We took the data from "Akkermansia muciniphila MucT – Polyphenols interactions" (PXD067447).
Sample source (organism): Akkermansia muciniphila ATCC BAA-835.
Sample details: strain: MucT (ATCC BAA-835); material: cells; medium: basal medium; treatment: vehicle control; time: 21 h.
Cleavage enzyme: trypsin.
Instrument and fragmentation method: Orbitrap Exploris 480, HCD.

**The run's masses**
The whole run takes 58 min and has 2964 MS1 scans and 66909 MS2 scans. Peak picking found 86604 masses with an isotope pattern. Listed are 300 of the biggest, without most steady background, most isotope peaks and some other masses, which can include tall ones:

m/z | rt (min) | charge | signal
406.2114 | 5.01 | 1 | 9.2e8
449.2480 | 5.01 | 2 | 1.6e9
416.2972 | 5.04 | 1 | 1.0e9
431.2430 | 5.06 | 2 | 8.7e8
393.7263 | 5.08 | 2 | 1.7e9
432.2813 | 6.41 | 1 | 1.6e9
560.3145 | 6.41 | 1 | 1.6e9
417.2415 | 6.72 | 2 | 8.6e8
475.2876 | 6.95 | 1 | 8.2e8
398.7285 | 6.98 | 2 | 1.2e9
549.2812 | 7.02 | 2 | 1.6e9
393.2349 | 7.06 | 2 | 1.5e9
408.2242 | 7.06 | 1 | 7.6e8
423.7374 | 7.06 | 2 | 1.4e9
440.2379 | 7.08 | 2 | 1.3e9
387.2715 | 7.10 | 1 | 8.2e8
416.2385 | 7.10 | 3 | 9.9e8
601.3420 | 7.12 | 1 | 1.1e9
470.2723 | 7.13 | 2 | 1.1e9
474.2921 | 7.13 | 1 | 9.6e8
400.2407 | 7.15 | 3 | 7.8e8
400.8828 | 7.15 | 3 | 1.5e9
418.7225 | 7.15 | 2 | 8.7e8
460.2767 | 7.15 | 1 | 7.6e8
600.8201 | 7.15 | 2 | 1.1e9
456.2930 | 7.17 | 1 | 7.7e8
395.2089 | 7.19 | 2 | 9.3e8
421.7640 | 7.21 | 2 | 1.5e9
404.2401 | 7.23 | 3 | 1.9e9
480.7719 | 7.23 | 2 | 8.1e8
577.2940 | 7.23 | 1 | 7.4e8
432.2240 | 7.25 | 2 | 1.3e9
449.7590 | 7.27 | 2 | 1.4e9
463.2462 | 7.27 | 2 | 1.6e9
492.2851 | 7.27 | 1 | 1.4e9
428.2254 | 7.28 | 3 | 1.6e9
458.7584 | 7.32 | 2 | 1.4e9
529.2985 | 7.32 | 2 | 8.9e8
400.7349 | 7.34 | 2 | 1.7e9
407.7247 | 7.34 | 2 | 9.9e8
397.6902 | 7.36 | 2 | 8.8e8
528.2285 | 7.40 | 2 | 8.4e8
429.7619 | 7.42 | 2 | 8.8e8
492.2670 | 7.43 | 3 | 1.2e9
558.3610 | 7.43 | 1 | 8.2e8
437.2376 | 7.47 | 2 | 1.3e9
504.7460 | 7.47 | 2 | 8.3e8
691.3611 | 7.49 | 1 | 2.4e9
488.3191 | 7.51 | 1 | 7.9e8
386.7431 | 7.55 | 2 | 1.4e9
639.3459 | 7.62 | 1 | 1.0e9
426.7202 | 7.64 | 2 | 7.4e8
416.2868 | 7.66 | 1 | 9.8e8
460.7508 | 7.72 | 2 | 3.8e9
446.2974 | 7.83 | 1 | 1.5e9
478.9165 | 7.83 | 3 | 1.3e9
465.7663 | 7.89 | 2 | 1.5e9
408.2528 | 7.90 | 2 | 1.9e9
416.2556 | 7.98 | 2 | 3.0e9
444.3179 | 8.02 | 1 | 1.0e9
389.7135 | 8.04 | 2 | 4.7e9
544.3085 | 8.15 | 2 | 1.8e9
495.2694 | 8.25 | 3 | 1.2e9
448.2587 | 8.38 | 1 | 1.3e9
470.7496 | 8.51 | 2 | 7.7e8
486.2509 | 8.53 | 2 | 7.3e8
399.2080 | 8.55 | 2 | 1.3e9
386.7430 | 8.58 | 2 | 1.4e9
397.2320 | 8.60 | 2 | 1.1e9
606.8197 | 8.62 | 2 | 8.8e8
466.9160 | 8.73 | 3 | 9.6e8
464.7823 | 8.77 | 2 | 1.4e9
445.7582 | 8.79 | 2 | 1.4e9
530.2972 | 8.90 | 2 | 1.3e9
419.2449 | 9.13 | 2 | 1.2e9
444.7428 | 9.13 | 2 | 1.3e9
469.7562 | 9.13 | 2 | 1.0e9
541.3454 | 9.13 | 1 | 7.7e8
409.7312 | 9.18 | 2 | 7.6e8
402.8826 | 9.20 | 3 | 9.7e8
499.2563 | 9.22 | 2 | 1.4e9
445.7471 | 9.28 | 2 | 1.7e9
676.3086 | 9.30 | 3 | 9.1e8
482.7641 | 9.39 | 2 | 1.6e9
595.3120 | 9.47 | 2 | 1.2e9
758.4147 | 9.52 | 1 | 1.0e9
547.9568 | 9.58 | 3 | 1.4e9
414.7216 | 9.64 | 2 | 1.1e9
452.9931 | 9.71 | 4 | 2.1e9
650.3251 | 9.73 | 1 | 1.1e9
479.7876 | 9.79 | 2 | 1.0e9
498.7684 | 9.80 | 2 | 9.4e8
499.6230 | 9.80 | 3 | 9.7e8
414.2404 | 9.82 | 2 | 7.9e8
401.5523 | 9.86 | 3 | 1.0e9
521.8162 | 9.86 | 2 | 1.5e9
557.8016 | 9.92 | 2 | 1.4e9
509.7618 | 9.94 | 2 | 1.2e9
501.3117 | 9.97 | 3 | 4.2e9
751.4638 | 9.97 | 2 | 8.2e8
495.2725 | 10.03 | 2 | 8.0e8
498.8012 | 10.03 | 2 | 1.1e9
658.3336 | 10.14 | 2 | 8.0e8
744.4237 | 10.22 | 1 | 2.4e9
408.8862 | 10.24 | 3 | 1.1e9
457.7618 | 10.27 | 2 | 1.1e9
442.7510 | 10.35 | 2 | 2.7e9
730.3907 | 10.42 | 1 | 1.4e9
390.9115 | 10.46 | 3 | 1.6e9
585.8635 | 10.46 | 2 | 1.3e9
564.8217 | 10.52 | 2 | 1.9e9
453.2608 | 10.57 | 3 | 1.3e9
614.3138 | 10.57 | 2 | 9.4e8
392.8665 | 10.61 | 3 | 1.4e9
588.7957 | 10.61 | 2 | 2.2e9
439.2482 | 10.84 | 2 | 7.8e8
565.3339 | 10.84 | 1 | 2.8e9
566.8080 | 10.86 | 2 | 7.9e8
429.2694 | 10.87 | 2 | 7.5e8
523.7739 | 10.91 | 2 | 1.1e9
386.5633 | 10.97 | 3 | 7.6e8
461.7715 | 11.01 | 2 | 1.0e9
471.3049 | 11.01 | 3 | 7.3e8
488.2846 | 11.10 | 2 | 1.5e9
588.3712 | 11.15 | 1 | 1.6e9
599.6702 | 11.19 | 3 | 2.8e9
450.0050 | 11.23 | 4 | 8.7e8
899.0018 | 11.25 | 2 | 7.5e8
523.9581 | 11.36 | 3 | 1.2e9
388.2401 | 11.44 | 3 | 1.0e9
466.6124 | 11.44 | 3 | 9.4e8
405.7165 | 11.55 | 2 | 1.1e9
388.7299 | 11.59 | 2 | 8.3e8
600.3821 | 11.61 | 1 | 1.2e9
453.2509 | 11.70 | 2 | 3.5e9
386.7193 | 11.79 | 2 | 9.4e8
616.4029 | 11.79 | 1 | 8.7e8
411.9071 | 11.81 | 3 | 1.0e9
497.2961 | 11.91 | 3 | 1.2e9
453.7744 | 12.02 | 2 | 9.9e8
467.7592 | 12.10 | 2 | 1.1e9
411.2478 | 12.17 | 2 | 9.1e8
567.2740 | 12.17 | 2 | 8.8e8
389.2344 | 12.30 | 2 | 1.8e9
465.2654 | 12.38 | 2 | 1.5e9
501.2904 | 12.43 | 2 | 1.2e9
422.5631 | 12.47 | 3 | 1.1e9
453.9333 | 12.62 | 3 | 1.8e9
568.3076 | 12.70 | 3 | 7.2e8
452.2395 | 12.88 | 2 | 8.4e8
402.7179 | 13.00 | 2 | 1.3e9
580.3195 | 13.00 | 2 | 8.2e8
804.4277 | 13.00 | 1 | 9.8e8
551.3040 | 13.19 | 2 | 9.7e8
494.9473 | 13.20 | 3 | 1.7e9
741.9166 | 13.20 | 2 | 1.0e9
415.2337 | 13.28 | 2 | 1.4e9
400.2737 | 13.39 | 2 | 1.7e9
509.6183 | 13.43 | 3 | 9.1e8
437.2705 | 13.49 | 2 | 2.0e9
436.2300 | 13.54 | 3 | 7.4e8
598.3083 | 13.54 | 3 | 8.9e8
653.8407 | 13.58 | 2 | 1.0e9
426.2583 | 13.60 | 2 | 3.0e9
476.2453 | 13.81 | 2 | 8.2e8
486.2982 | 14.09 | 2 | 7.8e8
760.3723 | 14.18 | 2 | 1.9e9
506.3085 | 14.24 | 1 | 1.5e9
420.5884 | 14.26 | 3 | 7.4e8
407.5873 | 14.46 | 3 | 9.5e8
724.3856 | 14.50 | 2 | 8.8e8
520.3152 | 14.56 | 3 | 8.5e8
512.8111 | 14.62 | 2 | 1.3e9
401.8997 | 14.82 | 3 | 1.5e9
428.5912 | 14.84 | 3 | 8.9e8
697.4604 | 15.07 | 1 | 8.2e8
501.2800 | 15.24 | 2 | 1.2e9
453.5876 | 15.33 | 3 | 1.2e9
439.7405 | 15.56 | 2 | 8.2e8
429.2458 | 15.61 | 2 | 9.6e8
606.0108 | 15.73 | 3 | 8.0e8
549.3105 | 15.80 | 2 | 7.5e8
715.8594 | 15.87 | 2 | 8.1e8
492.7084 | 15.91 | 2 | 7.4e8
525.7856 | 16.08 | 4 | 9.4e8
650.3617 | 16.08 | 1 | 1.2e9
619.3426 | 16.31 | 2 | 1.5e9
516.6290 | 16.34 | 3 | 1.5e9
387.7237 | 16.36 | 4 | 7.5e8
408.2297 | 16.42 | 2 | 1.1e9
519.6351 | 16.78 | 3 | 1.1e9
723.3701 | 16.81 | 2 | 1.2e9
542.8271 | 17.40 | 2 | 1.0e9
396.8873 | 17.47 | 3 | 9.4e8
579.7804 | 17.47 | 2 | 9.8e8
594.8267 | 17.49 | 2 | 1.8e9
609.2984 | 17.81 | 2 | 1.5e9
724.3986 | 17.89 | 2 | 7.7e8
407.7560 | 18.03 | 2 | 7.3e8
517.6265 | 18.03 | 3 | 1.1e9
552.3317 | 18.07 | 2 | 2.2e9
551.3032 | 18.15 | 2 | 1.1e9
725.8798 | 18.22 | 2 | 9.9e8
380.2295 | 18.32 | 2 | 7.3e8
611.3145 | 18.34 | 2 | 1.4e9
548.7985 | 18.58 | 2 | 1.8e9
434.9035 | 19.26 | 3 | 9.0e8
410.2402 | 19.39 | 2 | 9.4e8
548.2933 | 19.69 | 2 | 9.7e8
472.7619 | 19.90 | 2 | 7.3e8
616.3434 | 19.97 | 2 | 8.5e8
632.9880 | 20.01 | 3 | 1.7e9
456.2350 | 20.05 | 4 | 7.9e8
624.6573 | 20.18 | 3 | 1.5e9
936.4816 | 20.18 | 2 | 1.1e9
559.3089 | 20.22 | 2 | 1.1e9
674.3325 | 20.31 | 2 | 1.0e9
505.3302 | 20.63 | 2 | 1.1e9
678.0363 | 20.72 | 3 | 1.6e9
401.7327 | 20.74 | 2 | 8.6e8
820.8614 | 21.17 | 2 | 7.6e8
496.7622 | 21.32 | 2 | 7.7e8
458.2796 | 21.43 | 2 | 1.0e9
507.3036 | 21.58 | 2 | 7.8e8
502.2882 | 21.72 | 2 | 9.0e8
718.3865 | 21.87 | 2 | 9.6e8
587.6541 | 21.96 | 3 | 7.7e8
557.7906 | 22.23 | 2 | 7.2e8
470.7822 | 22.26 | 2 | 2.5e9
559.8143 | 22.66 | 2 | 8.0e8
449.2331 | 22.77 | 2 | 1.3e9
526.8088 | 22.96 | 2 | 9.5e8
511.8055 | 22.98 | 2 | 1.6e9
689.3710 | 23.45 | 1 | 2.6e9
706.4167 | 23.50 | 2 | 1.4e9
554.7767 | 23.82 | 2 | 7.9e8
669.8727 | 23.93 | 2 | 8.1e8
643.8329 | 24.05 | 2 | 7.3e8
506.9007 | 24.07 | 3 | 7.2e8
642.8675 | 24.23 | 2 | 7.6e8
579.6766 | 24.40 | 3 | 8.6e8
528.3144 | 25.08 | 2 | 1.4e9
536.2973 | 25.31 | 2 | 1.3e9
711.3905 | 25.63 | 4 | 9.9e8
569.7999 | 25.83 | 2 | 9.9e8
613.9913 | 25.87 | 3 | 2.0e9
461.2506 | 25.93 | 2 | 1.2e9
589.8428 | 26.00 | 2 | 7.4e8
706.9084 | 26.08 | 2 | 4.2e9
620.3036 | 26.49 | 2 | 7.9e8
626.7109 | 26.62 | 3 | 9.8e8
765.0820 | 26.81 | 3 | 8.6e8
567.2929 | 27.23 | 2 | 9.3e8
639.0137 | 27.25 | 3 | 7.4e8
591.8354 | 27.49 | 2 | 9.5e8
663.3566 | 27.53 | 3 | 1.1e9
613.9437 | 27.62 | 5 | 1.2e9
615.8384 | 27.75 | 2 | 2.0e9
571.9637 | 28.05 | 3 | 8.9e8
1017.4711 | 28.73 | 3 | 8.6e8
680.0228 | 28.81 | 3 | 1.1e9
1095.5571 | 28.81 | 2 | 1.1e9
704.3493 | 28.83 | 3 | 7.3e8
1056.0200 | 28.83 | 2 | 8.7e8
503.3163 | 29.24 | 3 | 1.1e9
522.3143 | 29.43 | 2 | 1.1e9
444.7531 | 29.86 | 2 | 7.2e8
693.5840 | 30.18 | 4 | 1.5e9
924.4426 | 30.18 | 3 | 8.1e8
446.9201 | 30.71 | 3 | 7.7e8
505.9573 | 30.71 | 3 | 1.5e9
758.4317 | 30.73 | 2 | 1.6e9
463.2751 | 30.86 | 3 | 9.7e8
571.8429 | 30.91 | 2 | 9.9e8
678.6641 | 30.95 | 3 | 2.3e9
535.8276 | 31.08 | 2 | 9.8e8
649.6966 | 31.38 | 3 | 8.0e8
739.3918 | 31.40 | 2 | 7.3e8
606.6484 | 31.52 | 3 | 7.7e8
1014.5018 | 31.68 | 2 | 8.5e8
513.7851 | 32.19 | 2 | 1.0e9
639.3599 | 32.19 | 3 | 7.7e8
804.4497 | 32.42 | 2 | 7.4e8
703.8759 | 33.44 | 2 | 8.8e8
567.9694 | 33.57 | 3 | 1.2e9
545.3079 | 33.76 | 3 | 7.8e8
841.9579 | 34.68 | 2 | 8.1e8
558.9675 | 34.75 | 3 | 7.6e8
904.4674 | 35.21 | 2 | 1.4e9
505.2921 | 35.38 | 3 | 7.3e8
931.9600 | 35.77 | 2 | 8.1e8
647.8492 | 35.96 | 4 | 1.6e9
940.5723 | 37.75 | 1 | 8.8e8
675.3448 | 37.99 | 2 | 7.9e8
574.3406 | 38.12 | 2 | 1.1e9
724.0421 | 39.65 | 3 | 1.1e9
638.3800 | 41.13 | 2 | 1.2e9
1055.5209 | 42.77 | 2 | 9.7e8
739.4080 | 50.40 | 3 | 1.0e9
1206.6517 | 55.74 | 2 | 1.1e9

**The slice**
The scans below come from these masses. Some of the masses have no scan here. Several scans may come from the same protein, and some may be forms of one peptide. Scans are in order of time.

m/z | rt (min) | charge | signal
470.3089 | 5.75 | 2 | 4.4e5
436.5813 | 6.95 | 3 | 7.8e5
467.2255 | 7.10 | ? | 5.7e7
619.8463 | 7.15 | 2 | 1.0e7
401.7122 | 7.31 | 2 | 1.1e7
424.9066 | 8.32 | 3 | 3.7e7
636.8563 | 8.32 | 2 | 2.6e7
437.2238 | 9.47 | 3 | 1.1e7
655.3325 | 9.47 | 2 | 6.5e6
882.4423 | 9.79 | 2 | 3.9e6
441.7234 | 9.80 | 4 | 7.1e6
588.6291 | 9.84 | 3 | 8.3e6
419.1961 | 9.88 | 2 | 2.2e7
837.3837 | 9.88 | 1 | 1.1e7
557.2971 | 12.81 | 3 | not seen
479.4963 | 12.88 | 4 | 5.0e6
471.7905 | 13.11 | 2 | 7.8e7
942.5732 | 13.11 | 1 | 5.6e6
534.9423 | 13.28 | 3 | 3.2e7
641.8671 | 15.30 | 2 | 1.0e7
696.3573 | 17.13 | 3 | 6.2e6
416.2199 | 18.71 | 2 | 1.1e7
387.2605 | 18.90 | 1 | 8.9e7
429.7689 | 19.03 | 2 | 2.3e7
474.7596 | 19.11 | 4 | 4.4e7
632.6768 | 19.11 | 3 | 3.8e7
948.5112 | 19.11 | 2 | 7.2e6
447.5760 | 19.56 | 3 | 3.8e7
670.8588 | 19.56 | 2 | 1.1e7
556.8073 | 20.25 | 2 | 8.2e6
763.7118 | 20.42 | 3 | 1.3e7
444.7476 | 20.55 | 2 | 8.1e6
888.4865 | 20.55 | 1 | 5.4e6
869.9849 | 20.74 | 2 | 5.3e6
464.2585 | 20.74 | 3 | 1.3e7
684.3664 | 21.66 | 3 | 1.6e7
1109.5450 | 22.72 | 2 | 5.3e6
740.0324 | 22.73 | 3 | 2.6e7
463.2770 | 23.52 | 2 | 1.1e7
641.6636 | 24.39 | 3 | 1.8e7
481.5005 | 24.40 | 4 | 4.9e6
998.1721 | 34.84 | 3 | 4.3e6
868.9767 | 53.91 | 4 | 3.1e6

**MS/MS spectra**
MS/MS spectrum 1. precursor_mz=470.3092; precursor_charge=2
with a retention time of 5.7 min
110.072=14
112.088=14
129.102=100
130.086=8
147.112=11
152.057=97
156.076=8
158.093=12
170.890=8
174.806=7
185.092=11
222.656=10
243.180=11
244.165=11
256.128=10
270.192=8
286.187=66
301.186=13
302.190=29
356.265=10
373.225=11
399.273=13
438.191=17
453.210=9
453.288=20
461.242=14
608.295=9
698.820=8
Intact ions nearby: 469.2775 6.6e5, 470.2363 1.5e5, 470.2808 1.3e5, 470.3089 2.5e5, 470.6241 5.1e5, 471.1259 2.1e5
Suggested sequence: unknown

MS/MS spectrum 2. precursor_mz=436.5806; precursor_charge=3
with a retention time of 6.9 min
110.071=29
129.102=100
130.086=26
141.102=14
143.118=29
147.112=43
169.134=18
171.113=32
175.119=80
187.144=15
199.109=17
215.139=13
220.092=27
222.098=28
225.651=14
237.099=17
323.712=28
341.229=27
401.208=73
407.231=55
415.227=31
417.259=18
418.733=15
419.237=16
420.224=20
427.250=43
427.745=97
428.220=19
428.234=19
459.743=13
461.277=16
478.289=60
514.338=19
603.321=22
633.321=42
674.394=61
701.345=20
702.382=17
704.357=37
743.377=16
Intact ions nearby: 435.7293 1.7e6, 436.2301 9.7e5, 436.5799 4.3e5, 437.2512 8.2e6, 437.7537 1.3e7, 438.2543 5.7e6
Suggested sequence: ALRHPVEDNKK picked at isotope +1
Posterior probability: 99%
Peak labels: y1 (147.11) | y5 (633.32) | y7^2 (415.23) | b3 (341.23) | b4 (478.29) | b8^2 (459.74) | y1-H2O (129.10) | y1-NH3 (130.09) | immonium H (110.07)

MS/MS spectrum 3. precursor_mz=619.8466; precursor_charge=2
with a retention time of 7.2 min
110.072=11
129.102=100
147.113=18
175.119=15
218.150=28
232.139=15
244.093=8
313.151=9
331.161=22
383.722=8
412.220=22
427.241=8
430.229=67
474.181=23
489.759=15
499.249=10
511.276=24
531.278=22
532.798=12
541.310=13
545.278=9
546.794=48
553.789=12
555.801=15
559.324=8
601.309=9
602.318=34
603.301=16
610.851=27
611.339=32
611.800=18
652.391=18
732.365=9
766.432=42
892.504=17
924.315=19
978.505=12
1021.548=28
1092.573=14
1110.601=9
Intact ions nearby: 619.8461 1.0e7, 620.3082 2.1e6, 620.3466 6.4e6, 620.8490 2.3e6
Suggested sequence: HVREKIEEAK
Posterior probability: 90%
Peak labels: y1 (147.11) | y2 (218.15) | b7 (892.50) | b8 (1021.55) | b8^2 (511.28) | b9 (1092.57) | b9^2 (546.79) | y1-H2O (129.10) | precursor-NH3^2 (611.34) | immonium H (110.07)

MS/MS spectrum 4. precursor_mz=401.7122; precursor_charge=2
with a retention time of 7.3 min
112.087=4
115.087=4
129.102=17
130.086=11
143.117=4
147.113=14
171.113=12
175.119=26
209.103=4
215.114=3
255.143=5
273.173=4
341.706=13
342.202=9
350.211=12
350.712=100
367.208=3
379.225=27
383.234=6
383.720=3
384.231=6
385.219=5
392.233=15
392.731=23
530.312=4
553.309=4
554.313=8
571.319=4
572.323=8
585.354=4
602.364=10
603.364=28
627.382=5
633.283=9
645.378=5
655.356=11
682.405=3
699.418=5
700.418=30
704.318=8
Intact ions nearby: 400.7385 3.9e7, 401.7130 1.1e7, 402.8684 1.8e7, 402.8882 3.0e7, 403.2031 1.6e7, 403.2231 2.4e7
Suggested sequence: unidentified

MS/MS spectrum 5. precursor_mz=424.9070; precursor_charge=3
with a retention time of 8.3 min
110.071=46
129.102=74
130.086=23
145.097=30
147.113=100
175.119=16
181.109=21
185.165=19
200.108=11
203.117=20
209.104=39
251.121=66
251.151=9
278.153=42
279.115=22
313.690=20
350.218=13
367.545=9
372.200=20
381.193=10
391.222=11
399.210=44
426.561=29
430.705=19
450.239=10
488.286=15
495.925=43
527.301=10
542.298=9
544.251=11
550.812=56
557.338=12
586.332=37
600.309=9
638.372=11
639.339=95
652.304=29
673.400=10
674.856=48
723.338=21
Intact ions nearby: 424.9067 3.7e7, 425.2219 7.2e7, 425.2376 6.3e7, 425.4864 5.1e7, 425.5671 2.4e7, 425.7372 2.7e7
Suggested sequence: TAHAYVNKQLK
Posterior probability: 99%
Peak labels: y1 (147.11) | y9^2 (550.81) | y9^3 (367.55) | y10^2 (586.33) | y10^3 (391.22) | b5 (544.25) | y1-H2O (129.10) | y1-NH3 (130.09) | y9-NH3^2 (542.30) | a2 (145.10) | immonium H (110.07)

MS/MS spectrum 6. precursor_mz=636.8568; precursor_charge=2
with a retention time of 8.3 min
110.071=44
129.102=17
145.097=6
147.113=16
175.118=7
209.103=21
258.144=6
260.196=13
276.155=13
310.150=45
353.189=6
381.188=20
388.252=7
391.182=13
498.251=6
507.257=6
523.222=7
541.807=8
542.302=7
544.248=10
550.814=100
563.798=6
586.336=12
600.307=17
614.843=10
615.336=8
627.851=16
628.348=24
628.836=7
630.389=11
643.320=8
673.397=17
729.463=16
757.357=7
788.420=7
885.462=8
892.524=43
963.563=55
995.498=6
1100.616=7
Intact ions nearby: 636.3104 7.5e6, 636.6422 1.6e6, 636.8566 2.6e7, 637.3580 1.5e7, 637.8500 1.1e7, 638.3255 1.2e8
The same neutral mass as scan 5, at another charge and at about the same time. Recurring here: scan 5's b5, y1, y9^2 and y10^2.
Suggested sequence: TAHAYVNKQLK
Posterior probability: 99%
Peak labels: y1 (147.11) | y2 (260.20) | y3 (388.25) | y5 (630.39) | y6 (729.46) | y7 (892.52) | y8 (963.56) | y9 (1100.62) | y9^2 (550.81) | y10^2 (586.34) | b3 (310.15) | b4 (381.19) | b5 (544.25) | b6 (643.32) | b7 (757.36) | b8 (885.46) | b9^2 (507.26) | b10^2 (563.80) | y1-H2O (129.10) | y9-NH3^2 (542.30) | b9-H2O (995.50) | b9-H2O^2 (498.25) | a2 (145.10) | precursor-H2O^2 (627.85) | precursor-NH3^2 (628.35) | int. AH (209.10) | immonium H (110.07)

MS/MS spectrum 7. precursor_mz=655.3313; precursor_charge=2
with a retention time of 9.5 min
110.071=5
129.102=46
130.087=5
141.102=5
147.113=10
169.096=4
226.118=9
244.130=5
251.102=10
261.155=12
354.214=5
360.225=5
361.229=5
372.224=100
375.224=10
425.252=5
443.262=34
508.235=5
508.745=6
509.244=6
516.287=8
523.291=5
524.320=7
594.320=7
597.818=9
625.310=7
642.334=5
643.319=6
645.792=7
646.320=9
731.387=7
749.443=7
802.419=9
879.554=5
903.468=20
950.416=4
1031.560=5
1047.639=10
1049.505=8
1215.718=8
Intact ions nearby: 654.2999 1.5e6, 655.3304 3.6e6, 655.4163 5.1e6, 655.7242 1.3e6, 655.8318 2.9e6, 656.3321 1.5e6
Suggested sequence: DYKTAHAYVNK
Posterior probability: 99%
Peak labels: y1 (147.11) | y2 (261.16) | y3 (360.23) | y4 (523.29) | y5 (594.32) | y6 (731.39) | y7 (802.42) | y8 (903.47) | y9 (1031.56) | y9^2 (516.29) | y10^2 (597.82) | b4 (508.24) | b9 (1049.51) | y1-H2O (129.10) | y1-NH3 (130.09) | y2-NH3 (244.13) | a2 (251.10) | precursor-H2O^2 (646.32) | immonium H (110.07)

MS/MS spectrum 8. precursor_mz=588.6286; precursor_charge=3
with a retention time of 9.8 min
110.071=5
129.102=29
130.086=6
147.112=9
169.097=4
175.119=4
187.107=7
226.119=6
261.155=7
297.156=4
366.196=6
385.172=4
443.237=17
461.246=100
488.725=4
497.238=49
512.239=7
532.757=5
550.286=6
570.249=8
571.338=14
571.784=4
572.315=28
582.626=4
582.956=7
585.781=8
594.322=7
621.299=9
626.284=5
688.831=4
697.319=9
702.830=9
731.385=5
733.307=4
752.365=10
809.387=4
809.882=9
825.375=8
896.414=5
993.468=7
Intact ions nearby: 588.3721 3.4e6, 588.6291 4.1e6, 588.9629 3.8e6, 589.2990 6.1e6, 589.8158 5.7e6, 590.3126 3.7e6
Compared with scan 7, the neutral mass is about 454.22 Da heavier. Recurring here: that scan's y1, y2, y5 and y6.
Suggested sequence: DGGPKDYKTAHAYVNK
Posterior probability: 99%
Peak labels: y1 (147.11) | y2 (261.16) | y5 (594.32) | y6 (731.39) | y6^2 (366.20) | y15^3 (550.29) | b6 (570.25) | b11^2 (585.78) | b12^2 (621.30) | b13^2 (702.83) | b14^2 (752.37) | b15^2 (809.39) | y1-H2O (129.10) | y1-NH3 (130.09) | y8-H2O^2 (443.24) | precursor-H2O^3 (582.63) | precursor-NH3^3 (582.96) | immonium H (110.07)

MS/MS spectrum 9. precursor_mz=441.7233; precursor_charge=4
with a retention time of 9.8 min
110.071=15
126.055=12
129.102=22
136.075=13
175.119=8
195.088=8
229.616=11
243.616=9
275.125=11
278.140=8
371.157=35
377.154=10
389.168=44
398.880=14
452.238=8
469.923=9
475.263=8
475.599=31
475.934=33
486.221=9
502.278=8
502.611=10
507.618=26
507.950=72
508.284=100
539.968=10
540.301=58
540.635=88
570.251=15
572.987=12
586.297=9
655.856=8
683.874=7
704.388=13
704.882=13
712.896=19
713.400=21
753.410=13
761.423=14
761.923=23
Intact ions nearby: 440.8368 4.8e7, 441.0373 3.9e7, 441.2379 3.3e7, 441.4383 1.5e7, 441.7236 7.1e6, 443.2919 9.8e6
Suggested sequence: DGGPKDYKTAHAYVNK
Posterior probability: 60%
Peak labels: y8^2 (452.24) | y10^3 (398.88) | b6 (570.25) | y1-H2O (129.10) | immonium H (110.07) | immonium Y (136.08)

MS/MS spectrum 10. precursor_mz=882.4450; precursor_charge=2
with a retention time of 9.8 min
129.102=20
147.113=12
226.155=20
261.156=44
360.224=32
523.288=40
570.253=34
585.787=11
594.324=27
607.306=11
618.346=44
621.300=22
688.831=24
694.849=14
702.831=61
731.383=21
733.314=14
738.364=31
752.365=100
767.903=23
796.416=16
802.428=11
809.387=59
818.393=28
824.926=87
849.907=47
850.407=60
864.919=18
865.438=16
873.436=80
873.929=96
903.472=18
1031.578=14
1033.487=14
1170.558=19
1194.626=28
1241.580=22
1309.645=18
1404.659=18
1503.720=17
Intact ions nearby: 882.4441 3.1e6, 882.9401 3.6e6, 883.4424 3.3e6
Same neutral mass as scan 8, at another charge and at about the same time. Shared peaks include scan 8's b12^2, b13^2, b14^2, b15^2, y1, y2, y5 and y6.
Suggested sequence: DGGPKDYKTAHAYVNK
Posterior probability: 90%
Peak labels: y1 (147.11) | y2 (261.16) | y3 (360.22) | y4 (523.29) | y5 (594.32) | y6 (731.38) | y7 (802.43) | y8 (903.47) | y10 (1194.63) | y11 (1309.65) | y13^2 (767.90) | y14^2 (796.42) | y15^2 (824.93) | b6 (570.25) | b7 (733.31) | b10 (1033.49) | b11 (1170.56) | b11^2 (585.79) | b12 (1241.58) | b12^2 (621.30) | b13 (1404.66) | b13^2 (702.83) | b14 (1503.72) | b14^2 (752.37) | b15^2 (809.39) | y1-H2O (129.10) | precursor-H2O^2 (873.44) | precursor-NH3^2 (873.93) | int. PK (226.16)

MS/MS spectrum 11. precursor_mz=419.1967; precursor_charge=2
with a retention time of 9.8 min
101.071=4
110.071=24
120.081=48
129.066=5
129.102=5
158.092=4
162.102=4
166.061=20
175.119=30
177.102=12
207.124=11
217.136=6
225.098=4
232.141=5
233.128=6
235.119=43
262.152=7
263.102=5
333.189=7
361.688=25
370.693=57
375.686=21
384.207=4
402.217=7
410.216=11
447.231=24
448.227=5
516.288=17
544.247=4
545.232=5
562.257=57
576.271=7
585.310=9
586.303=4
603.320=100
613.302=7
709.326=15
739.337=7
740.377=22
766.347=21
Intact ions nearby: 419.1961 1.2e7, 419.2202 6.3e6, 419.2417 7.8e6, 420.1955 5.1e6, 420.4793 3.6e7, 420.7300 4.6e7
Suggested sequence: AGFDNTGR
Posterior probability: 99%
Peak labels: y1 (175.12) | y2 (232.14) | y3 (333.19) | y4 (447.23) | y5 (562.26) | y6 (709.33) | y7 (766.35) | b2 (129.07) | y1-NH3 (158.09) | y5-H2O (544.25) | y5-NH3 (545.23) | a2 (101.07) | immonium F (120.08)

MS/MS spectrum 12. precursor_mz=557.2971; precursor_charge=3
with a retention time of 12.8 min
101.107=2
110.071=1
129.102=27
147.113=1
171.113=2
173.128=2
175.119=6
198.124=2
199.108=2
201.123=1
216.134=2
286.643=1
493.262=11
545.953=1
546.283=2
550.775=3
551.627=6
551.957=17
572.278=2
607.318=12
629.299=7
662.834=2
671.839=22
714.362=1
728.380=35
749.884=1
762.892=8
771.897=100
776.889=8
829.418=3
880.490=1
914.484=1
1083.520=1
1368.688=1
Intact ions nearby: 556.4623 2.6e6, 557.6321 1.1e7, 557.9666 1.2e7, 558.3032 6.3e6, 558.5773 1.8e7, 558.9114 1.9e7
Suggested sequence: not identified

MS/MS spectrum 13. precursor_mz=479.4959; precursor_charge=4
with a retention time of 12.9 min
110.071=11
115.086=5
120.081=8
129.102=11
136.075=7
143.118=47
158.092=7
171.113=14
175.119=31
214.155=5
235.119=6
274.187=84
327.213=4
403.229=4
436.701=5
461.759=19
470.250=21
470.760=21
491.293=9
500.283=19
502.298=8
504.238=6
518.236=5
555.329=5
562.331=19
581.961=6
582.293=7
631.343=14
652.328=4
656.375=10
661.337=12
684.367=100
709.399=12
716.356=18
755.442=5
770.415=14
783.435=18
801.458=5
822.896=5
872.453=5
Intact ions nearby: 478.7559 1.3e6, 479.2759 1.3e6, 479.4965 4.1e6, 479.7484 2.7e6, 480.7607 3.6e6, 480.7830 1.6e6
Suggested sequence: AVVDAHPHTNYFASTKR picked at isotope +1
Posterior probability: 99%
Peak labels: y1 (175.12) | y4 (491.29) | y5 (562.33) | y6 (709.40) | y7 (872.45) | y11^2 (661.34) | y14^2 (822.90) | y15^3 (581.96) | b2 (171.11) | b14^3 (504.24) | y1-NH3 (158.09) | y11-H2O^2 (652.33) | a2 (143.12) | immonium H (110.07) | immonium F (120.08) | immonium Y (136.08) | y15^3 13C (582.29)

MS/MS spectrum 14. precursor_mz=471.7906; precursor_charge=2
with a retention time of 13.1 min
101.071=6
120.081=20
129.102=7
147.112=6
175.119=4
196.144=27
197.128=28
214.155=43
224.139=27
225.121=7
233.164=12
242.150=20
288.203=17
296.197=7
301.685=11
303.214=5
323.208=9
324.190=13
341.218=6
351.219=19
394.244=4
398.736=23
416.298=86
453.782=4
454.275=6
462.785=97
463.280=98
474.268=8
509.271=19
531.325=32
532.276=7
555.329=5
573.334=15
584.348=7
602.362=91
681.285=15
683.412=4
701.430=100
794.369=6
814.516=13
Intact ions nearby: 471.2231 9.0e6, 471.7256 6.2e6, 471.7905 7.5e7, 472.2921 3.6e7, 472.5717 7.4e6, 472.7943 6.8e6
Suggested sequence: QLVADLRK
Posterior probability: 99%
Peak labels: y1 (147.11) | y2 (303.21) | y3 (416.30) | y4 (531.33) | y5 (602.36) | y5^2 (301.69) | y6 (701.43) | y6^2 (351.22) | y7 (814.52) | b2 (242.15) | b3 (341.22) | b7^2 (398.74) | y1-H2O (129.10) | y5-H2O (584.35) | b2-H2O (224.14) | b2-NH3 (225.12) | b3-H2O (323.21) | b3-NH3 (324.19) | b4-H2O (394.24) | b5-H2O (509.27) | a1 (101.07) | a2 (214.16) | precursor-H2O^2 (462.79) | precursor-NH3^2 (463.28)

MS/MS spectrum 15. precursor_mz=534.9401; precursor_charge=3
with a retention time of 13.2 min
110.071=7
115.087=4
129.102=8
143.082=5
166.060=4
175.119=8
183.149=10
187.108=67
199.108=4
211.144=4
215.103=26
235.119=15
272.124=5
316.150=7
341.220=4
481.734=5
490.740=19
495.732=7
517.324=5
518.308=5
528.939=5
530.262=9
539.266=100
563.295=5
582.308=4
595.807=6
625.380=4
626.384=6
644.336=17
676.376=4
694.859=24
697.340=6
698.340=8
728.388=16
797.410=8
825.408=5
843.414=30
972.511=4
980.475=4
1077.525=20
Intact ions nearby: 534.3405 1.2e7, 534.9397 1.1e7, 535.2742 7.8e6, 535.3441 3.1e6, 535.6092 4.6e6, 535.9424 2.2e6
Suggested sequence: VQRMVNDSAKDGGPK picked at isotope +1
Posterior probability: 60%
Peak labels: b6 (728.39) | b7 (843.41) | y1-H2O (129.10) | b7-H2O (825.41) | precursor-NH3^3 (528.94)

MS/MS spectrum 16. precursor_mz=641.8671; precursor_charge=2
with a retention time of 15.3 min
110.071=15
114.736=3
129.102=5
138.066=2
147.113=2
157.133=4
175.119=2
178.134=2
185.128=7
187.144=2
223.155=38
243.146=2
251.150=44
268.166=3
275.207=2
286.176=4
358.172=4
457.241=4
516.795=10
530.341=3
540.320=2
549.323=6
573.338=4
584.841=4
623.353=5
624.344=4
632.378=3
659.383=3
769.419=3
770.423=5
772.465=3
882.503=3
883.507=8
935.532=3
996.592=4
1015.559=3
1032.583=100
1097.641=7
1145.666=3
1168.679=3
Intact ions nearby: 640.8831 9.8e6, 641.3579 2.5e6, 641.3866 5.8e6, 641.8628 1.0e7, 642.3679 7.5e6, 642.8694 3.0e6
Suggested sequence: HLPYIEKVQR
Posterior probability: 99%
Peak labels: y1 (175.12) | y4 (530.34) | y5 (659.38) | y6 (772.47) | y7 (935.53) | y8 (1032.58) | y8^2 (516.80) | y9 (1145.67) | y9^2 (573.34) | b2 (251.15) | b5 (624.34) | y8-NH3 (1015.56) | a2 (223.16) | immonium H (110.07)

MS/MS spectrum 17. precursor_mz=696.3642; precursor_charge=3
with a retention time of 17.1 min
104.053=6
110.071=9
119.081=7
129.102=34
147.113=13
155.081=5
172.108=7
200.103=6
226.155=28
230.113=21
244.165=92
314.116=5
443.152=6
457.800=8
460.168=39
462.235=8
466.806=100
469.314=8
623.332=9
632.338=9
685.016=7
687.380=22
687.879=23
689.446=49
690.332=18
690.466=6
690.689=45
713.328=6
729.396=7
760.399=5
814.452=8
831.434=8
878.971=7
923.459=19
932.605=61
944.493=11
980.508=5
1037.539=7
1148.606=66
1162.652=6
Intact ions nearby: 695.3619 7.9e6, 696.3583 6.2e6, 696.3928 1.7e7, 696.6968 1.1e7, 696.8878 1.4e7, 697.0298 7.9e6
Suggested sequence: QAMEAVKQQNKANALWEK
Posterior probability: 90%
Peak labels: y1 (147.11) | y3 (462.24) | y6 (760.40) | y7 (831.43) | y12^2 (729.40) | y14^2 (814.45) | y15^2 (878.97) | y16^2 (944.49) | b2 (200.10) | y1-H2O (129.10) | b3-NH3 (314.12) | a2 (172.11) | precursor-NH3^3 (690.69) | immonium M (104.05)

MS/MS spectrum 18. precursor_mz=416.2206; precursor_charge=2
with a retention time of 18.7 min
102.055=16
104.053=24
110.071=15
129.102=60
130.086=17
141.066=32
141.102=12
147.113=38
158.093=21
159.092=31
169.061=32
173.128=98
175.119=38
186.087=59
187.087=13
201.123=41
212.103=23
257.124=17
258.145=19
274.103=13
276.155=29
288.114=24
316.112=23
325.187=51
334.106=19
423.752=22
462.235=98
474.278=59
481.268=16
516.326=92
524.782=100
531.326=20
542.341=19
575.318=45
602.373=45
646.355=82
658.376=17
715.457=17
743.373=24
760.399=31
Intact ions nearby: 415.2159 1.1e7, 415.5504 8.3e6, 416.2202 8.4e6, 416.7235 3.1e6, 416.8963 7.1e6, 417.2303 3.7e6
Compared with scan 17, the neutral mass is about 1255.64 Da lighter. Recurring here: that scan's y1, y3 and y6.
Suggested sequence: ANALWEK
Posterior probability: 99%
Peak labels: y1 (147.11) | y2 (276.16) | y3 (462.24) | y4 (575.32) | y5 (646.36) | y6 (760.40) | b2 (186.09) | b3 (257.12) | y1-H2O (129.10) | y1-NH3 (130.09) | y2-H2O (258.15) | y6-NH3 (743.37) | b2-NH3 (169.06) | a2 (158.09) | immonium E (102.06) | immonium W (159.09)

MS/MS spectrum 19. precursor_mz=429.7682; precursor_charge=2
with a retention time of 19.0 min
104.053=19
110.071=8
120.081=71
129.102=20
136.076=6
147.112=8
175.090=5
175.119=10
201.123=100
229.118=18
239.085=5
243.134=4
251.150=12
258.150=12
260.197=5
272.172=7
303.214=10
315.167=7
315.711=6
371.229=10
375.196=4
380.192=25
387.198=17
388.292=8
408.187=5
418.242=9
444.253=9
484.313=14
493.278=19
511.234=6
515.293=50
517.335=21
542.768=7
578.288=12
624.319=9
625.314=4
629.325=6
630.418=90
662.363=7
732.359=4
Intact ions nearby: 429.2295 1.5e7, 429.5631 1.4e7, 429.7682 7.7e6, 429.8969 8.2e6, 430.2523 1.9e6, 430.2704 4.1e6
Suggested sequence: DILEKIK
Posterior probability: 99%
Peak labels: y1 (147.11) | y2 (260.20) | y3 (388.29) | y4 (517.34) | y5 (630.42) | y5^2 (315.71) | b2 (229.12) | y1-H2O (129.10) | a2 (201.12) | int. LEK (371.23) | int. ILEK (484.31)
Probably co-isolated: LHELMFPDRK (3+, m/z 429.23): b2 (251.15) | y2 (303.21) | b3 (380.19) | y3 (418.24) | b4 (493.28) | y4 (515.29) | b5 (624.32) | y5 (662.36)

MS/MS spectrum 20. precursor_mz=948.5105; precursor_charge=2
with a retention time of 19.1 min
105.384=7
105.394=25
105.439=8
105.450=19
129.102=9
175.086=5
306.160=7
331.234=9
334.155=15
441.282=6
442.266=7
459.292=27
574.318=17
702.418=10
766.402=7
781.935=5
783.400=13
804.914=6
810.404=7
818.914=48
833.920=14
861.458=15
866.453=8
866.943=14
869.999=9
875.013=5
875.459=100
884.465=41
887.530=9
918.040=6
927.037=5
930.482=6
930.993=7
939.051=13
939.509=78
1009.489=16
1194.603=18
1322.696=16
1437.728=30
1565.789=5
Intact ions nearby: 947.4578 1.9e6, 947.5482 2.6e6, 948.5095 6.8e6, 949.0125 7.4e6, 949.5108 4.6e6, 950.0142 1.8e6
Suggested sequence: FWLYRNEGKKDQALK
Posterior probability: 99%
Peak labels: y3 (331.23) | y4 (459.29) | y5 (574.32) | y6 (702.42) | y8 (887.53) | y13^2 (781.94) | b2 (334.16) | b5 (766.40) | b7 (1009.49) | b9 (1194.60) | b10 (1322.70) | b11 (1437.73) | b12 (1565.79) | b12^2 (783.40) | b13^2 (818.91) | b14^2 (875.46) | y1-H2O (129.10) | y4-H2O (441.28) | y4-NH3 (442.27) | b13-NH3^2 (810.40) | b14-H2O^2 (866.45) | b14-NH3^2 (866.94) | a2 (306.16) | precursor-H2O^2 (939.51)

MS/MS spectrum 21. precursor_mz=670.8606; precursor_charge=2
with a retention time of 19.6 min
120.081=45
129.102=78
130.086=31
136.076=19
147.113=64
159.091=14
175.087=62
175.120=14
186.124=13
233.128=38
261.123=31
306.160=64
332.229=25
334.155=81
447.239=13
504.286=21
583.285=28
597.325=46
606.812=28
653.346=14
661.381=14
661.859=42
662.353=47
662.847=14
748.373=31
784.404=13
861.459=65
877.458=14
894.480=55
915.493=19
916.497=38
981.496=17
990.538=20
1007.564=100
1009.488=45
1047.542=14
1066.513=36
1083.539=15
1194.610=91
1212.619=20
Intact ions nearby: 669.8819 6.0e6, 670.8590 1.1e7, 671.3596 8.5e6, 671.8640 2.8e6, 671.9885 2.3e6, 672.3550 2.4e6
Relative to scan 20, this peptide measures about 555.30 Da lighter. Shared peaks include scan 20's b2, b7 and b9. Shifted by that mass, divided by the ion's charge: that scan's y6 to 147.11 (y1 here), y8 to 332.23 (y3 here), y13^2 to 504.29 (y8^2 here).
Suggested sequence: FWLYRNEGKK
Posterior probability: 99%
Peak labels: y1 (147.11) | y3 (332.23) | y7 (894.48) | y8 (1007.56) | y8^2 (504.29) | y9^2 (597.33) | b2 (334.16) | b3 (447.24) | b7 (1009.49) | b8 (1066.51) | b9 (1194.61) | y1-H2O (129.10) | y1-NH3 (130.09) | y7-NH3 (877.46) | y8-NH3 (990.54) | a2 (306.16) | a7 (981.50) | precursor-H2O^2 (661.86) | int. GK (186.12) | immonium F (120.08) | immonium Y (136.08) | immonium W (159.09)

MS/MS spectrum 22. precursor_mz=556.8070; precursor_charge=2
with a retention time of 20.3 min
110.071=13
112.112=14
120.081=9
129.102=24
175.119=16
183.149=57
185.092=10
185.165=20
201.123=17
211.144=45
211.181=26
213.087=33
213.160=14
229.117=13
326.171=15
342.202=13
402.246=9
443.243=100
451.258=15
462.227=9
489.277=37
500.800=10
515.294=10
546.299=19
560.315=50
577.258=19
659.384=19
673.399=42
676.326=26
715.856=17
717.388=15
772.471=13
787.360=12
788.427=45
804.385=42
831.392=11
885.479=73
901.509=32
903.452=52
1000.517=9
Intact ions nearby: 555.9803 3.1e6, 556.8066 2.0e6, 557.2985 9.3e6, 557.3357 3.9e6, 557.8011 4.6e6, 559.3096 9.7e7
Suggested sequence: GAVPADAGSLVR
Posterior probability: 90%
Peak labels: y1 (175.12) | y7 (717.39) | y8 (788.43) | y9 (885.48) | y9^2 (443.24)

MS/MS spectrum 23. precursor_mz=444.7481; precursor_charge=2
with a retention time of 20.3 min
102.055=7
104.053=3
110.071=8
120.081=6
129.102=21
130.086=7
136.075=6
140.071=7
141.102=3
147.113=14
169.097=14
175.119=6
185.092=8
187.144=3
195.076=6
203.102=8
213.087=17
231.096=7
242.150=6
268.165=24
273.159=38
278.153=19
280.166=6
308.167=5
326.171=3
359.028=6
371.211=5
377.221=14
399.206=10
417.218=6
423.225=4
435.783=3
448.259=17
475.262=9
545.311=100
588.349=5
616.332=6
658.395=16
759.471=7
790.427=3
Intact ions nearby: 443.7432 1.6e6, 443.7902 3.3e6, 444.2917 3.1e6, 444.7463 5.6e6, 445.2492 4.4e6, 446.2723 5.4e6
Suggested sequence: ETLPAVMK
Posterior probability: 99%
Peak labels: y1 (147.11) | y2 (278.15) | y3 (377.22) | y4 (448.26) | y5 (545.31) | y5^2 (273.16) | y6 (658.40) | b2 (231.10) | y1-H2O (129.10) | y1-NH3 (130.09) | b2-H2O (213.09) | b3-H2O (326.17) | b4-H2O (423.23) | a1 (102.06) | a2 (203.10) | int. PA-CO (141.10) | int. PA (169.10) | int. PAV (268.17) | int. PAVM (399.21) | immonium M (104.05)

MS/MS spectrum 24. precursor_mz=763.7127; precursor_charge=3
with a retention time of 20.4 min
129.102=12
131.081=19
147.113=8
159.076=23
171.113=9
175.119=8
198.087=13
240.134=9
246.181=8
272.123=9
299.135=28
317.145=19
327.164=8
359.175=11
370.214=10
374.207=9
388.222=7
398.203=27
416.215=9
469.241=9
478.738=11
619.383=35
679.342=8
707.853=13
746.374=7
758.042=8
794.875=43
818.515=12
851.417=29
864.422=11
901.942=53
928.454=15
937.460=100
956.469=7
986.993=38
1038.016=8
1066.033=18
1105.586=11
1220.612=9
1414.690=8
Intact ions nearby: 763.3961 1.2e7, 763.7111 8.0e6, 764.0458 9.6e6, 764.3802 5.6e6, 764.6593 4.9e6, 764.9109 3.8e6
Suggested sequence: ASGTVATIC[Propionamide]GHDGDDAKPYLVK
Posterior probability: 90%
Peak labels: y1 (147.11) | y2 (246.18) | y5 (619.38) | y7 (818.52) | y10 (1105.59) | y11 (1220.61) | y12^2 (679.34) | y13 (1414.69) | y13^2 (707.85) | y14^2 (794.88) | y15^2 (851.42) | y16^2 (901.94) | y17^2 (937.46) | y18^2 (986.99) | y20^2 (1066.03) | b2 (159.08) | b4 (317.15) | b5 (416.22) | y1-H2O (129.10) | y17-H2O^2 (928.45) | b3-H2O (198.09) | b4-H2O (299.14) | b5-H2O (398.20) | b6-H2O (469.24) | a2 (131.08) | a5 (388.22) | precursor-NH3^3 (758.04) | int. VA (171.11) | int. PYL (374.21)

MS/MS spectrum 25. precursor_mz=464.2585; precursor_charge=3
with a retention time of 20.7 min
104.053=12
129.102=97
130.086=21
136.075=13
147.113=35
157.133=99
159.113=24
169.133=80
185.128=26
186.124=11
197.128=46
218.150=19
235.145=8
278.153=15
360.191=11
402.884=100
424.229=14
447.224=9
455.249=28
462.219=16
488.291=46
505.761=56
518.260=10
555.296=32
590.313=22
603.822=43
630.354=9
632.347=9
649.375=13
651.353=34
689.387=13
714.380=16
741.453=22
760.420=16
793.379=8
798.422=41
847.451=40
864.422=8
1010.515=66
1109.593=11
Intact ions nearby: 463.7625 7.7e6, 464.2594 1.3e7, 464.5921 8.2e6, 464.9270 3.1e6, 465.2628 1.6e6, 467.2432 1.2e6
Suggested sequence: ALPVYSAVKDEAK
Posterior probability: 99%
Peak labels: y1 (147.11) | y2 (218.15) | y4 (462.22) | y5 (590.31) | y6 (689.39) | y7 (760.42) | y8 (847.45) | y8^2 (424.23) | y9 (1010.52) | y9^2 (505.76) | y10 (1109.59) | y10^2 (555.30) | y11^2 (603.82) | y11^3 (402.88) | b2 (185.13) | y1-H2O (129.10) | y1-NH3 (130.09) | y12-H2O^2 (651.35) | a2 (157.13) | int. PV-CO (169.13) | int. PV (197.13) | int. PVY (360.19) | int. PVYS (447.22) | int. PVYSA (518.26) | immonium Y (136.08)

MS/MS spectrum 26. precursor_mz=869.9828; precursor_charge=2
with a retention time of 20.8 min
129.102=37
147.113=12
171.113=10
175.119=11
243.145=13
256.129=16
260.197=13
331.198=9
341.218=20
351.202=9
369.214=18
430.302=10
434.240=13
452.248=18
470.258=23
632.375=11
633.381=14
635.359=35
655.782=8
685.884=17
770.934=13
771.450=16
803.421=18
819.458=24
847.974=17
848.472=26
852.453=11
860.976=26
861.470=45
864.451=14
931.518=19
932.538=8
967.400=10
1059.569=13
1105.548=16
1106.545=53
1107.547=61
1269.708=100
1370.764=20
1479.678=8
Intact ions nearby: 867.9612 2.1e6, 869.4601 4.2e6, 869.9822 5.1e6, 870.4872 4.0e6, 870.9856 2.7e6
Suggested sequence: TPGLTPLQKQQVMAAR
Posterior probability: 99%
Peak labels: y1 (175.12) | y7 (803.42) | y8 (931.52) | y9 (1059.57) | y11 (1269.71) | y11^2 (635.36) | y12 (1370.76) | y12^2 (685.88) | y14^2 (770.93) | y15^2 (819.46) | b3 (256.13) | b4 (369.21) | b5 (470.26) | b4-H2O (351.20) | b5-H2O (452.25) | a2 (171.11) | a4 (341.22) | precursor-H2O^2 (860.98) | precursor-NH3^2 (861.47)

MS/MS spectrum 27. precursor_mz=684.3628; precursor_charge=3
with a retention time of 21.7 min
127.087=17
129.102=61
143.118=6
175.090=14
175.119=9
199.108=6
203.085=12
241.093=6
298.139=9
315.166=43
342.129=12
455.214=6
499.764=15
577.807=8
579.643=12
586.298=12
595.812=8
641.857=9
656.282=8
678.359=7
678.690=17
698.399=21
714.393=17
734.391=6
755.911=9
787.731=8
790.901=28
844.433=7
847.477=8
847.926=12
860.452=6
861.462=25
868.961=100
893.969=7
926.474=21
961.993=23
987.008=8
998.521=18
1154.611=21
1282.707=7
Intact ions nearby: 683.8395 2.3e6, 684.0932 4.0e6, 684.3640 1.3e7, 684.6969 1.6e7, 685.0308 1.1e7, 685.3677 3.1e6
Suggested sequence: KADPEDIKGVHFKYTFR
Posterior probability: 99%
Peak labels: y1 (175.12) | y4 (586.30) | y5 (714.39) | y6 (861.46) | y7 (998.52) | y7^2 (499.76) | y9 (1154.61) | y9^2 (577.81) | y10 (1282.71) | y10^2 (641.86) | y11^2 (698.40) | y12^2 (755.91) | y14^2 (868.96) | y14^3 (579.64) | y15^2 (926.47) | y16^2 (961.99) | b3 (315.17) | b6 (656.28) | b11^2 (595.81) | y6-NH3 (844.43) | y14-NH3^2 (860.45) | b3-NH3 (298.14) | precursor-H2O^3 (678.36) | precursor-NH3^3 (678.69) | int. DPE (342.13) | int. PEDI (455.21)

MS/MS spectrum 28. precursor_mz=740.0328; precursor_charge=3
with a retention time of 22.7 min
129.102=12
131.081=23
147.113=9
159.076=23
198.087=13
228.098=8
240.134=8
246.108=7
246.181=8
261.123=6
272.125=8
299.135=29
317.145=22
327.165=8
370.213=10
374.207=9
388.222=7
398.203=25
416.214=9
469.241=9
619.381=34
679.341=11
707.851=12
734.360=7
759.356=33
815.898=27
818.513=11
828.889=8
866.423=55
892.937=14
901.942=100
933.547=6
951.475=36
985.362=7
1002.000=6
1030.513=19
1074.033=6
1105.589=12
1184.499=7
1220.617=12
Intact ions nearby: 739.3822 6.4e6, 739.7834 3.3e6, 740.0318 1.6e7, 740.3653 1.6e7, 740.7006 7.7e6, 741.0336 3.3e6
Against scan 24, this peptide measures about 71.04 Da lighter. The peaks in common include scan 24's y1, y2, y5, y7, y10, y11, y12^2 and y13^2. Moved by the same mass, divided by the ion's charge: scan 24's y14^2 to 759.36, y15^2 to 815.90, y16^2 to 866.42, y17^2 to 901.94, y18^2 to 951.48.
Suggested sequence: ASGTVATICGHDGDDAKPYLVK
Posterior probability: 99%
Peak labels: y1 (147.11) | y2 (246.18) | y5 (619.38) | y7 (818.51) | y8 (933.55) | y10 (1105.59) | y11 (1220.62) | y12^2 (679.34) | y13^2 (707.85) | y14^2 (759.36) | y15^2 (815.90) | y16^2 (866.42) | y17^2 (901.94) | y18^2 (951.48) | y19^2 (1002.00) | y20^2 (1030.51) | y21^2 (1074.03) | b2 (159.08) | b4 (317.15) | b5 (416.21) | y1-H2O (129.10) | y17-H2O^2 (892.94) | b3-H2O (198.09) | b4-H2O (299.14) | b5-H2O (398.20) | b6-H2O (469.24) | a2 (131.08) | a5 (388.22) | precursor-NH3^3 (734.36) | int. SGT-H2O (228.10) | int. SGT (246.11) | int. PY (261.12) | int. PYL (374.21)

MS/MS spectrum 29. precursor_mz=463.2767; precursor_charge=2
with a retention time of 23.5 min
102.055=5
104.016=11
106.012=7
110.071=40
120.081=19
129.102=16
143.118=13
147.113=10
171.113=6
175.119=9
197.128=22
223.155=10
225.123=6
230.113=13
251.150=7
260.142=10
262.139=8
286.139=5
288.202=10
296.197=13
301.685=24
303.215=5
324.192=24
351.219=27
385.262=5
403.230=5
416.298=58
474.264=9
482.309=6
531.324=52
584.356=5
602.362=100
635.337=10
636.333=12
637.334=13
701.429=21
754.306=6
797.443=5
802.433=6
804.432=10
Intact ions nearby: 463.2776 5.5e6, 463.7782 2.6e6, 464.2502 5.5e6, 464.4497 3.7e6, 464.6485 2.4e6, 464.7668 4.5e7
Relative to scan 14, this peptide measures about 17.03 Da lighter. The peaks in common include scan 14's y1, y2, y3, y4, y5, y5^2, y6 and y6^2. Moved by the same mass: scan 14's b2 to 225.12, b3 to 324.19.
Suggested sequence: [Gln->pyro-Glu]-QLVADLRK
Posterior probability: 99%
Peak labels: y1 (147.11) | y2 (303.22) | y3 (416.30) | y4 (531.32) | y5 (602.36) | y5^2 (301.69) | y6 (701.43) | y6^2 (351.22) | b2 (225.12) | b3 (324.19) | y1-H2O (129.10) | y5-H2O (584.36) | a2 (197.13) | a3 (296.20) | int. VA-CO (143.12) | int. VA (171.11) | int. VAD (286.14)

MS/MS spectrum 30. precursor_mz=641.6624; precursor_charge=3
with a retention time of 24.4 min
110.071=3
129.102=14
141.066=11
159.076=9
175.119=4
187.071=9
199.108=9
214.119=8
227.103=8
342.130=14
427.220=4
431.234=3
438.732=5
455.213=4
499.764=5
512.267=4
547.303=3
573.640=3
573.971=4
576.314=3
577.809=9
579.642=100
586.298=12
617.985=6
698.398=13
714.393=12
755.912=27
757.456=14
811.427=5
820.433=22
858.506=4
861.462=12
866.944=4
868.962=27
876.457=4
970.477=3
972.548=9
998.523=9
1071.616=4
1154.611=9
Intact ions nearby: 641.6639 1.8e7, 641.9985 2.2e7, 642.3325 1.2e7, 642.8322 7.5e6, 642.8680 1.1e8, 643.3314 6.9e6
Against scan 27, this peptide measures about 128.10 Da lighter. Recurring here: that scan's y7, y7^2, y9, y9^2, y11^2, y12^2, y14^2 and y14^3. Shifted by that mass: scan 27's b3 to 187.07 (b2 here).
Suggested sequence: ADPEDIKGVHFKYTFR
Posterior probability: 99%
Peak labels: y1 (175.12) | y4 (586.30) | y5 (714.39) | y6 (861.46) | y6^2 (431.23) | y7 (998.52) | y7^2 (499.76) | y9 (1154.61) | y9^2 (577.81) | y11^2 (698.40) | y12^2 (755.91) | y13^2 (820.43) | y14^2 (868.96) | y14^3 (579.64) | y15^3 (617.99) | b2 (187.07) | y13-H2O^2 (811.43) | a2 (159.08) | int. PE-CO (199.11) | int. PE (227.10) | int. DPE (342.13) | int. PEDI (455.21) | immonium H (110.07)

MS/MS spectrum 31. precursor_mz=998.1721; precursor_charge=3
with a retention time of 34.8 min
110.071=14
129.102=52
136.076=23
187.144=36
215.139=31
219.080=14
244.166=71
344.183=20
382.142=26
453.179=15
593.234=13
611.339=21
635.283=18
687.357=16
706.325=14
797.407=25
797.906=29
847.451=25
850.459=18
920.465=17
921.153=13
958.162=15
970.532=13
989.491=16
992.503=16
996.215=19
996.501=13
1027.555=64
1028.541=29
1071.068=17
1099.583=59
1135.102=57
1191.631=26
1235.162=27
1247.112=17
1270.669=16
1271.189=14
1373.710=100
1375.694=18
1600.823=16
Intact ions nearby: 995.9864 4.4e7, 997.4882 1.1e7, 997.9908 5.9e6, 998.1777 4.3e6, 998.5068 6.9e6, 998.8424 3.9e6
Suggested sequence: SMYAASLAGSPASVVNLPMAQVHVHDLAR
Posterior probability: 90%
Peak labels: y7 (847.45) | y12 (1373.71) | y12^2 (687.36) | y14 (1600.82) | y15^2 (850.46) | y19^2 (1027.56) | y20^2 (1071.07) | y21^2 (1099.58) | y22^2 (1135.10) | y23^2 (1191.63) | y24^2 (1235.16) | y25^2 (1270.67) | b2 (219.08) | b3 (382.14) | b4 (453.18) | b6-H2O (593.23) | b7-H2O (706.33) | precursor-NH3^3 (992.50) | immonium H (110.07) | immonium Y (136.08)

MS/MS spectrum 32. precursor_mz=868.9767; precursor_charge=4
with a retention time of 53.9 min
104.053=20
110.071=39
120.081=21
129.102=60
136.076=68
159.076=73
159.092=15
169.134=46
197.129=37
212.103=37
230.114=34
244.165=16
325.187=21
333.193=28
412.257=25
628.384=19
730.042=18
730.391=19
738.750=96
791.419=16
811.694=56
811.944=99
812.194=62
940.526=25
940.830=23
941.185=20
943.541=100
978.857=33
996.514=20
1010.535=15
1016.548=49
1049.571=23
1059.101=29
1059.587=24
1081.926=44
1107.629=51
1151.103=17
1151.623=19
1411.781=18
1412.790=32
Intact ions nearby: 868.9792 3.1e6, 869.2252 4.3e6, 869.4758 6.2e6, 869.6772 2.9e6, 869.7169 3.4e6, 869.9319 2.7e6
Suggested sequence: TGAPVLDAGTHLTDALKLFEQTHLPAFPVVWK
Posterior probability: 90%
Peak labels: y2 (333.19) | y5 (628.38) | y8 (943.54) | y26^3 (978.86) | y27^3 (1016.55) | y28^3 (1049.57) | y29^3 (1081.93) | y29^4 (811.69) | b2 (159.08) | b3 (230.11) | y1-H2O (129.10) | b3-H2O (212.10) | int. GAPV (325.19) | immonium H (110.07) | immonium F (120.08) | immonium W (159.09) | y29^4 13C (811.94) | y29^4 13C2 (812.19)

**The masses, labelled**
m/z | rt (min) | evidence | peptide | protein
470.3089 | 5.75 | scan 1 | unknown | -
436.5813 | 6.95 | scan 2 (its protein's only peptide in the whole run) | ALRHPVEDNKK picked at isotope +1 | Alkyl sulfatase and related hydrolase-like protein (B2UP61) (rests on one peptide)
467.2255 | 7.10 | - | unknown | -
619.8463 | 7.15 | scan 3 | HVREKIEEAK | Type II toxin-antitoxin system HicA family toxin (B2UKR3)
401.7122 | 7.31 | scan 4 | unknown | -
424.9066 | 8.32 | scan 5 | TAHAYVNKQLK | Glycosyl hydrolase family 98 putative carbohydrate-binding module domain-containing protein (B2UL84)
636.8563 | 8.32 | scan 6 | TAHAYVNKQLK | Glycosyl hydrolase family 98 putative carbohydrate-binding module domain-containing protein (B2UL84)
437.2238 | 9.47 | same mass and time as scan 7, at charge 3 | DYKTAHAYVNK | Glycosyl hydrolase family 98 putative carbohydrate-binding module domain-containing protein (B2UL84)
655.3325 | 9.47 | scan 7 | DYKTAHAYVNK | Glycosyl hydrolase family 98 putative carbohydrate-binding module domain-containing protein (B2UL84)
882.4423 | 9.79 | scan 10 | DGGPKDYKTAHAYVNK | Glycosyl hydrolase family 98 putative carbohydrate-binding module domain-containing protein (B2UL84)
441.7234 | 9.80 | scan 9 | DGGPKDYKTAHAYVNK (uncertain) | Glycosyl hydrolase family 98 putative carbohydrate-binding module domain-containing protein (B2UL84), if the peptide is right
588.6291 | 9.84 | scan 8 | DGGPKDYKTAHAYVNK | Glycosyl hydrolase family 98 putative carbohydrate-binding module domain-containing protein (B2UL84)
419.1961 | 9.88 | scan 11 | AGFDNTGR | Type II toxin-antitoxin system HicA family toxin (B2UKR3)
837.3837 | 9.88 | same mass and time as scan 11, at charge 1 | AGFDNTGR | Type II toxin-antitoxin system HicA family toxin (B2UKR3)
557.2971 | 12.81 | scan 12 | unknown | -
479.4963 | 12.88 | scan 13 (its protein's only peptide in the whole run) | AVVDAHPHTNYFASTKR picked at isotope +1 | Alkyl sulfatase and related hydrolase-like protein (B2UP61) (rests on one peptide)
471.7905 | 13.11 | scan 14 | QLVADLRK | Type II toxin-antitoxin system HicA family toxin (B2UKR3)
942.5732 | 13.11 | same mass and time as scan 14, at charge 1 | QLVADLRK | Type II toxin-antitoxin system HicA family toxin (B2UKR3)
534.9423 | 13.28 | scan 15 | VQRMVNDSAKDGGPK picked at isotope +1 (uncertain) | Glycosyl hydrolase family 98 putative carbohydrate-binding module domain-containing protein (B2UL84), if the peptide is right
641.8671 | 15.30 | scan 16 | HLPYIEKVQR | Glycosyl hydrolase family 98 putative carbohydrate-binding module domain-containing protein (B2UL84)
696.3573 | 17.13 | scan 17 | QAMEAVKQQNKANALWEK | Glycosyl hydrolase family 98 putative carbohydrate-binding module domain-containing protein (B2UL84)
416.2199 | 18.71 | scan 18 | ANALWEK | Glycosyl hydrolase family 98 putative carbohydrate-binding module domain-containing protein (B2UL84)
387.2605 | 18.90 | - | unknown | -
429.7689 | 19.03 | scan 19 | DILEKIK | Glycosyl hydrolase family 98 putative carbohydrate-binding module domain-containing protein (B2UL84)
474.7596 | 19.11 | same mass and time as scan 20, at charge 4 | FWLYRNEGKKDQALK | Glycosyl hydrolase family 98 putative carbohydrate-binding module domain-containing protein (B2UL84)
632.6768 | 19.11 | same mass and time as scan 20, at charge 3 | FWLYRNEGKKDQALK | Glycosyl hydrolase family 98 putative carbohydrate-binding module domain-containing protein (B2UL84)
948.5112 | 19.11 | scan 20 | FWLYRNEGKKDQALK | Glycosyl hydrolase family 98 putative carbohydrate-binding module domain-containing protein (B2UL84)
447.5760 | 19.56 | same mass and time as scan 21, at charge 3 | FWLYRNEGKK | Glycosyl hydrolase family 98 putative carbohydrate-binding module domain-containing protein (B2UL84)
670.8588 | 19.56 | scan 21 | FWLYRNEGKK | Glycosyl hydrolase family 98 putative carbohydrate-binding module domain-containing protein (B2UL84)
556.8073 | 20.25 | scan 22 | GAVPADAGSLVR | Chloride channel core (B2UN00)
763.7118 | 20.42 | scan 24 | ASGTVATIC[Propionamide]GHDGDDAKPYLVK | Type II toxin-antitoxin system HicA family toxin (B2UKR3)
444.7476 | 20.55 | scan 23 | ETLPAVMK | Glycosyl hydrolase family 98 putative carbohydrate-binding module domain-containing protein (B2UL84)
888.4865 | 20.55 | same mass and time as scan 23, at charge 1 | ETLPAVMK | Glycosyl hydrolase family 98 putative carbohydrate-binding module domain-containing protein (B2UL84)
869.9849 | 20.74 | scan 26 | TPGLTPLQKQQVMAAR | Glycosyl hydrolase family 98 putative carbohydrate-binding module domain-containing protein (B2UL84)
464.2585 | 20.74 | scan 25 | ALPVYSAVKDEAK | Glycosyl hydrolase family 98 putative carbohydrate-binding module domain-containing protein (B2UL84)
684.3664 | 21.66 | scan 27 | KADPEDIKGVHFKYTFR | Glycosyl hydrolase family 98 putative carbohydrate-binding module domain-containing protein (B2UL84)
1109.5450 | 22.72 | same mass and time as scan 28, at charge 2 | ASGTVATICGHDGDDAKPYLVK | Type II toxin-antitoxin system HicA family toxin (B2UKR3)
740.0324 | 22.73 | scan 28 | ASGTVATICGHDGDDAKPYLVK | Type II toxin-antitoxin system HicA family toxin (B2UKR3)
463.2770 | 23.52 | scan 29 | [Gln->pyro-Glu]-QLVADLRK | Type II toxin-antitoxin system HicA family toxin (B2UKR3)
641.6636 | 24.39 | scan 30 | ADPEDIKGVHFKYTFR | Glycosyl hydrolase family 98 putative carbohydrate-binding module domain-containing protein (B2UL84)
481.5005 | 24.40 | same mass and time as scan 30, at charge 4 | ADPEDIKGVHFKYTFR | Glycosyl hydrolase family 98 putative carbohydrate-binding module domain-containing protein (B2UL84)
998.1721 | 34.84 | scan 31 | SMYAASLAGSPASVVNLPMAQVHVHDLAR | Chloride channel core (B2UN00)
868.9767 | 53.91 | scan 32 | TGAPVLDAGTHLTDALKLFEQTHLPAFPVVWK | Chloride channel core (B2UN00)

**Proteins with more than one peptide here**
- Scans 2 and 13: 2 peptides of Alkyl sulfatase and related hydrolase-like protein (Amuc_2022, B2UP61). These scans cover residues 32-42 and 139-155 of its 491 residues.
- Scans 3, 11, 14, 24, 28 and 29: 4 peptides of Type II toxin-antitoxin system HicA family toxin (Amuc_1362, B2UKR3). These scans cover residues 7-22 and 34-65 of its 69 residues.
- Scans 5, 6, 7, 8, 10, 16, 17, 18, 19, 20, 21, 23, 25, 26, 27 and 30: 14 peptides of Glycosyl hydrolase family 98 putative carbohydrate-binding module domain-containing protein (Amuc_0026, B2UL84). These scans cover residues 25-37, 124-149, 179-212 and 220-269 of its 405 residues. Scans 9 and 15 may belong here too.
- Scans 22, 31 and 32: 3 peptides of Chloride channel core (Amuc_0367, B2UN00). These scans cover residues 435-463 and 520-563 of its 595 residues.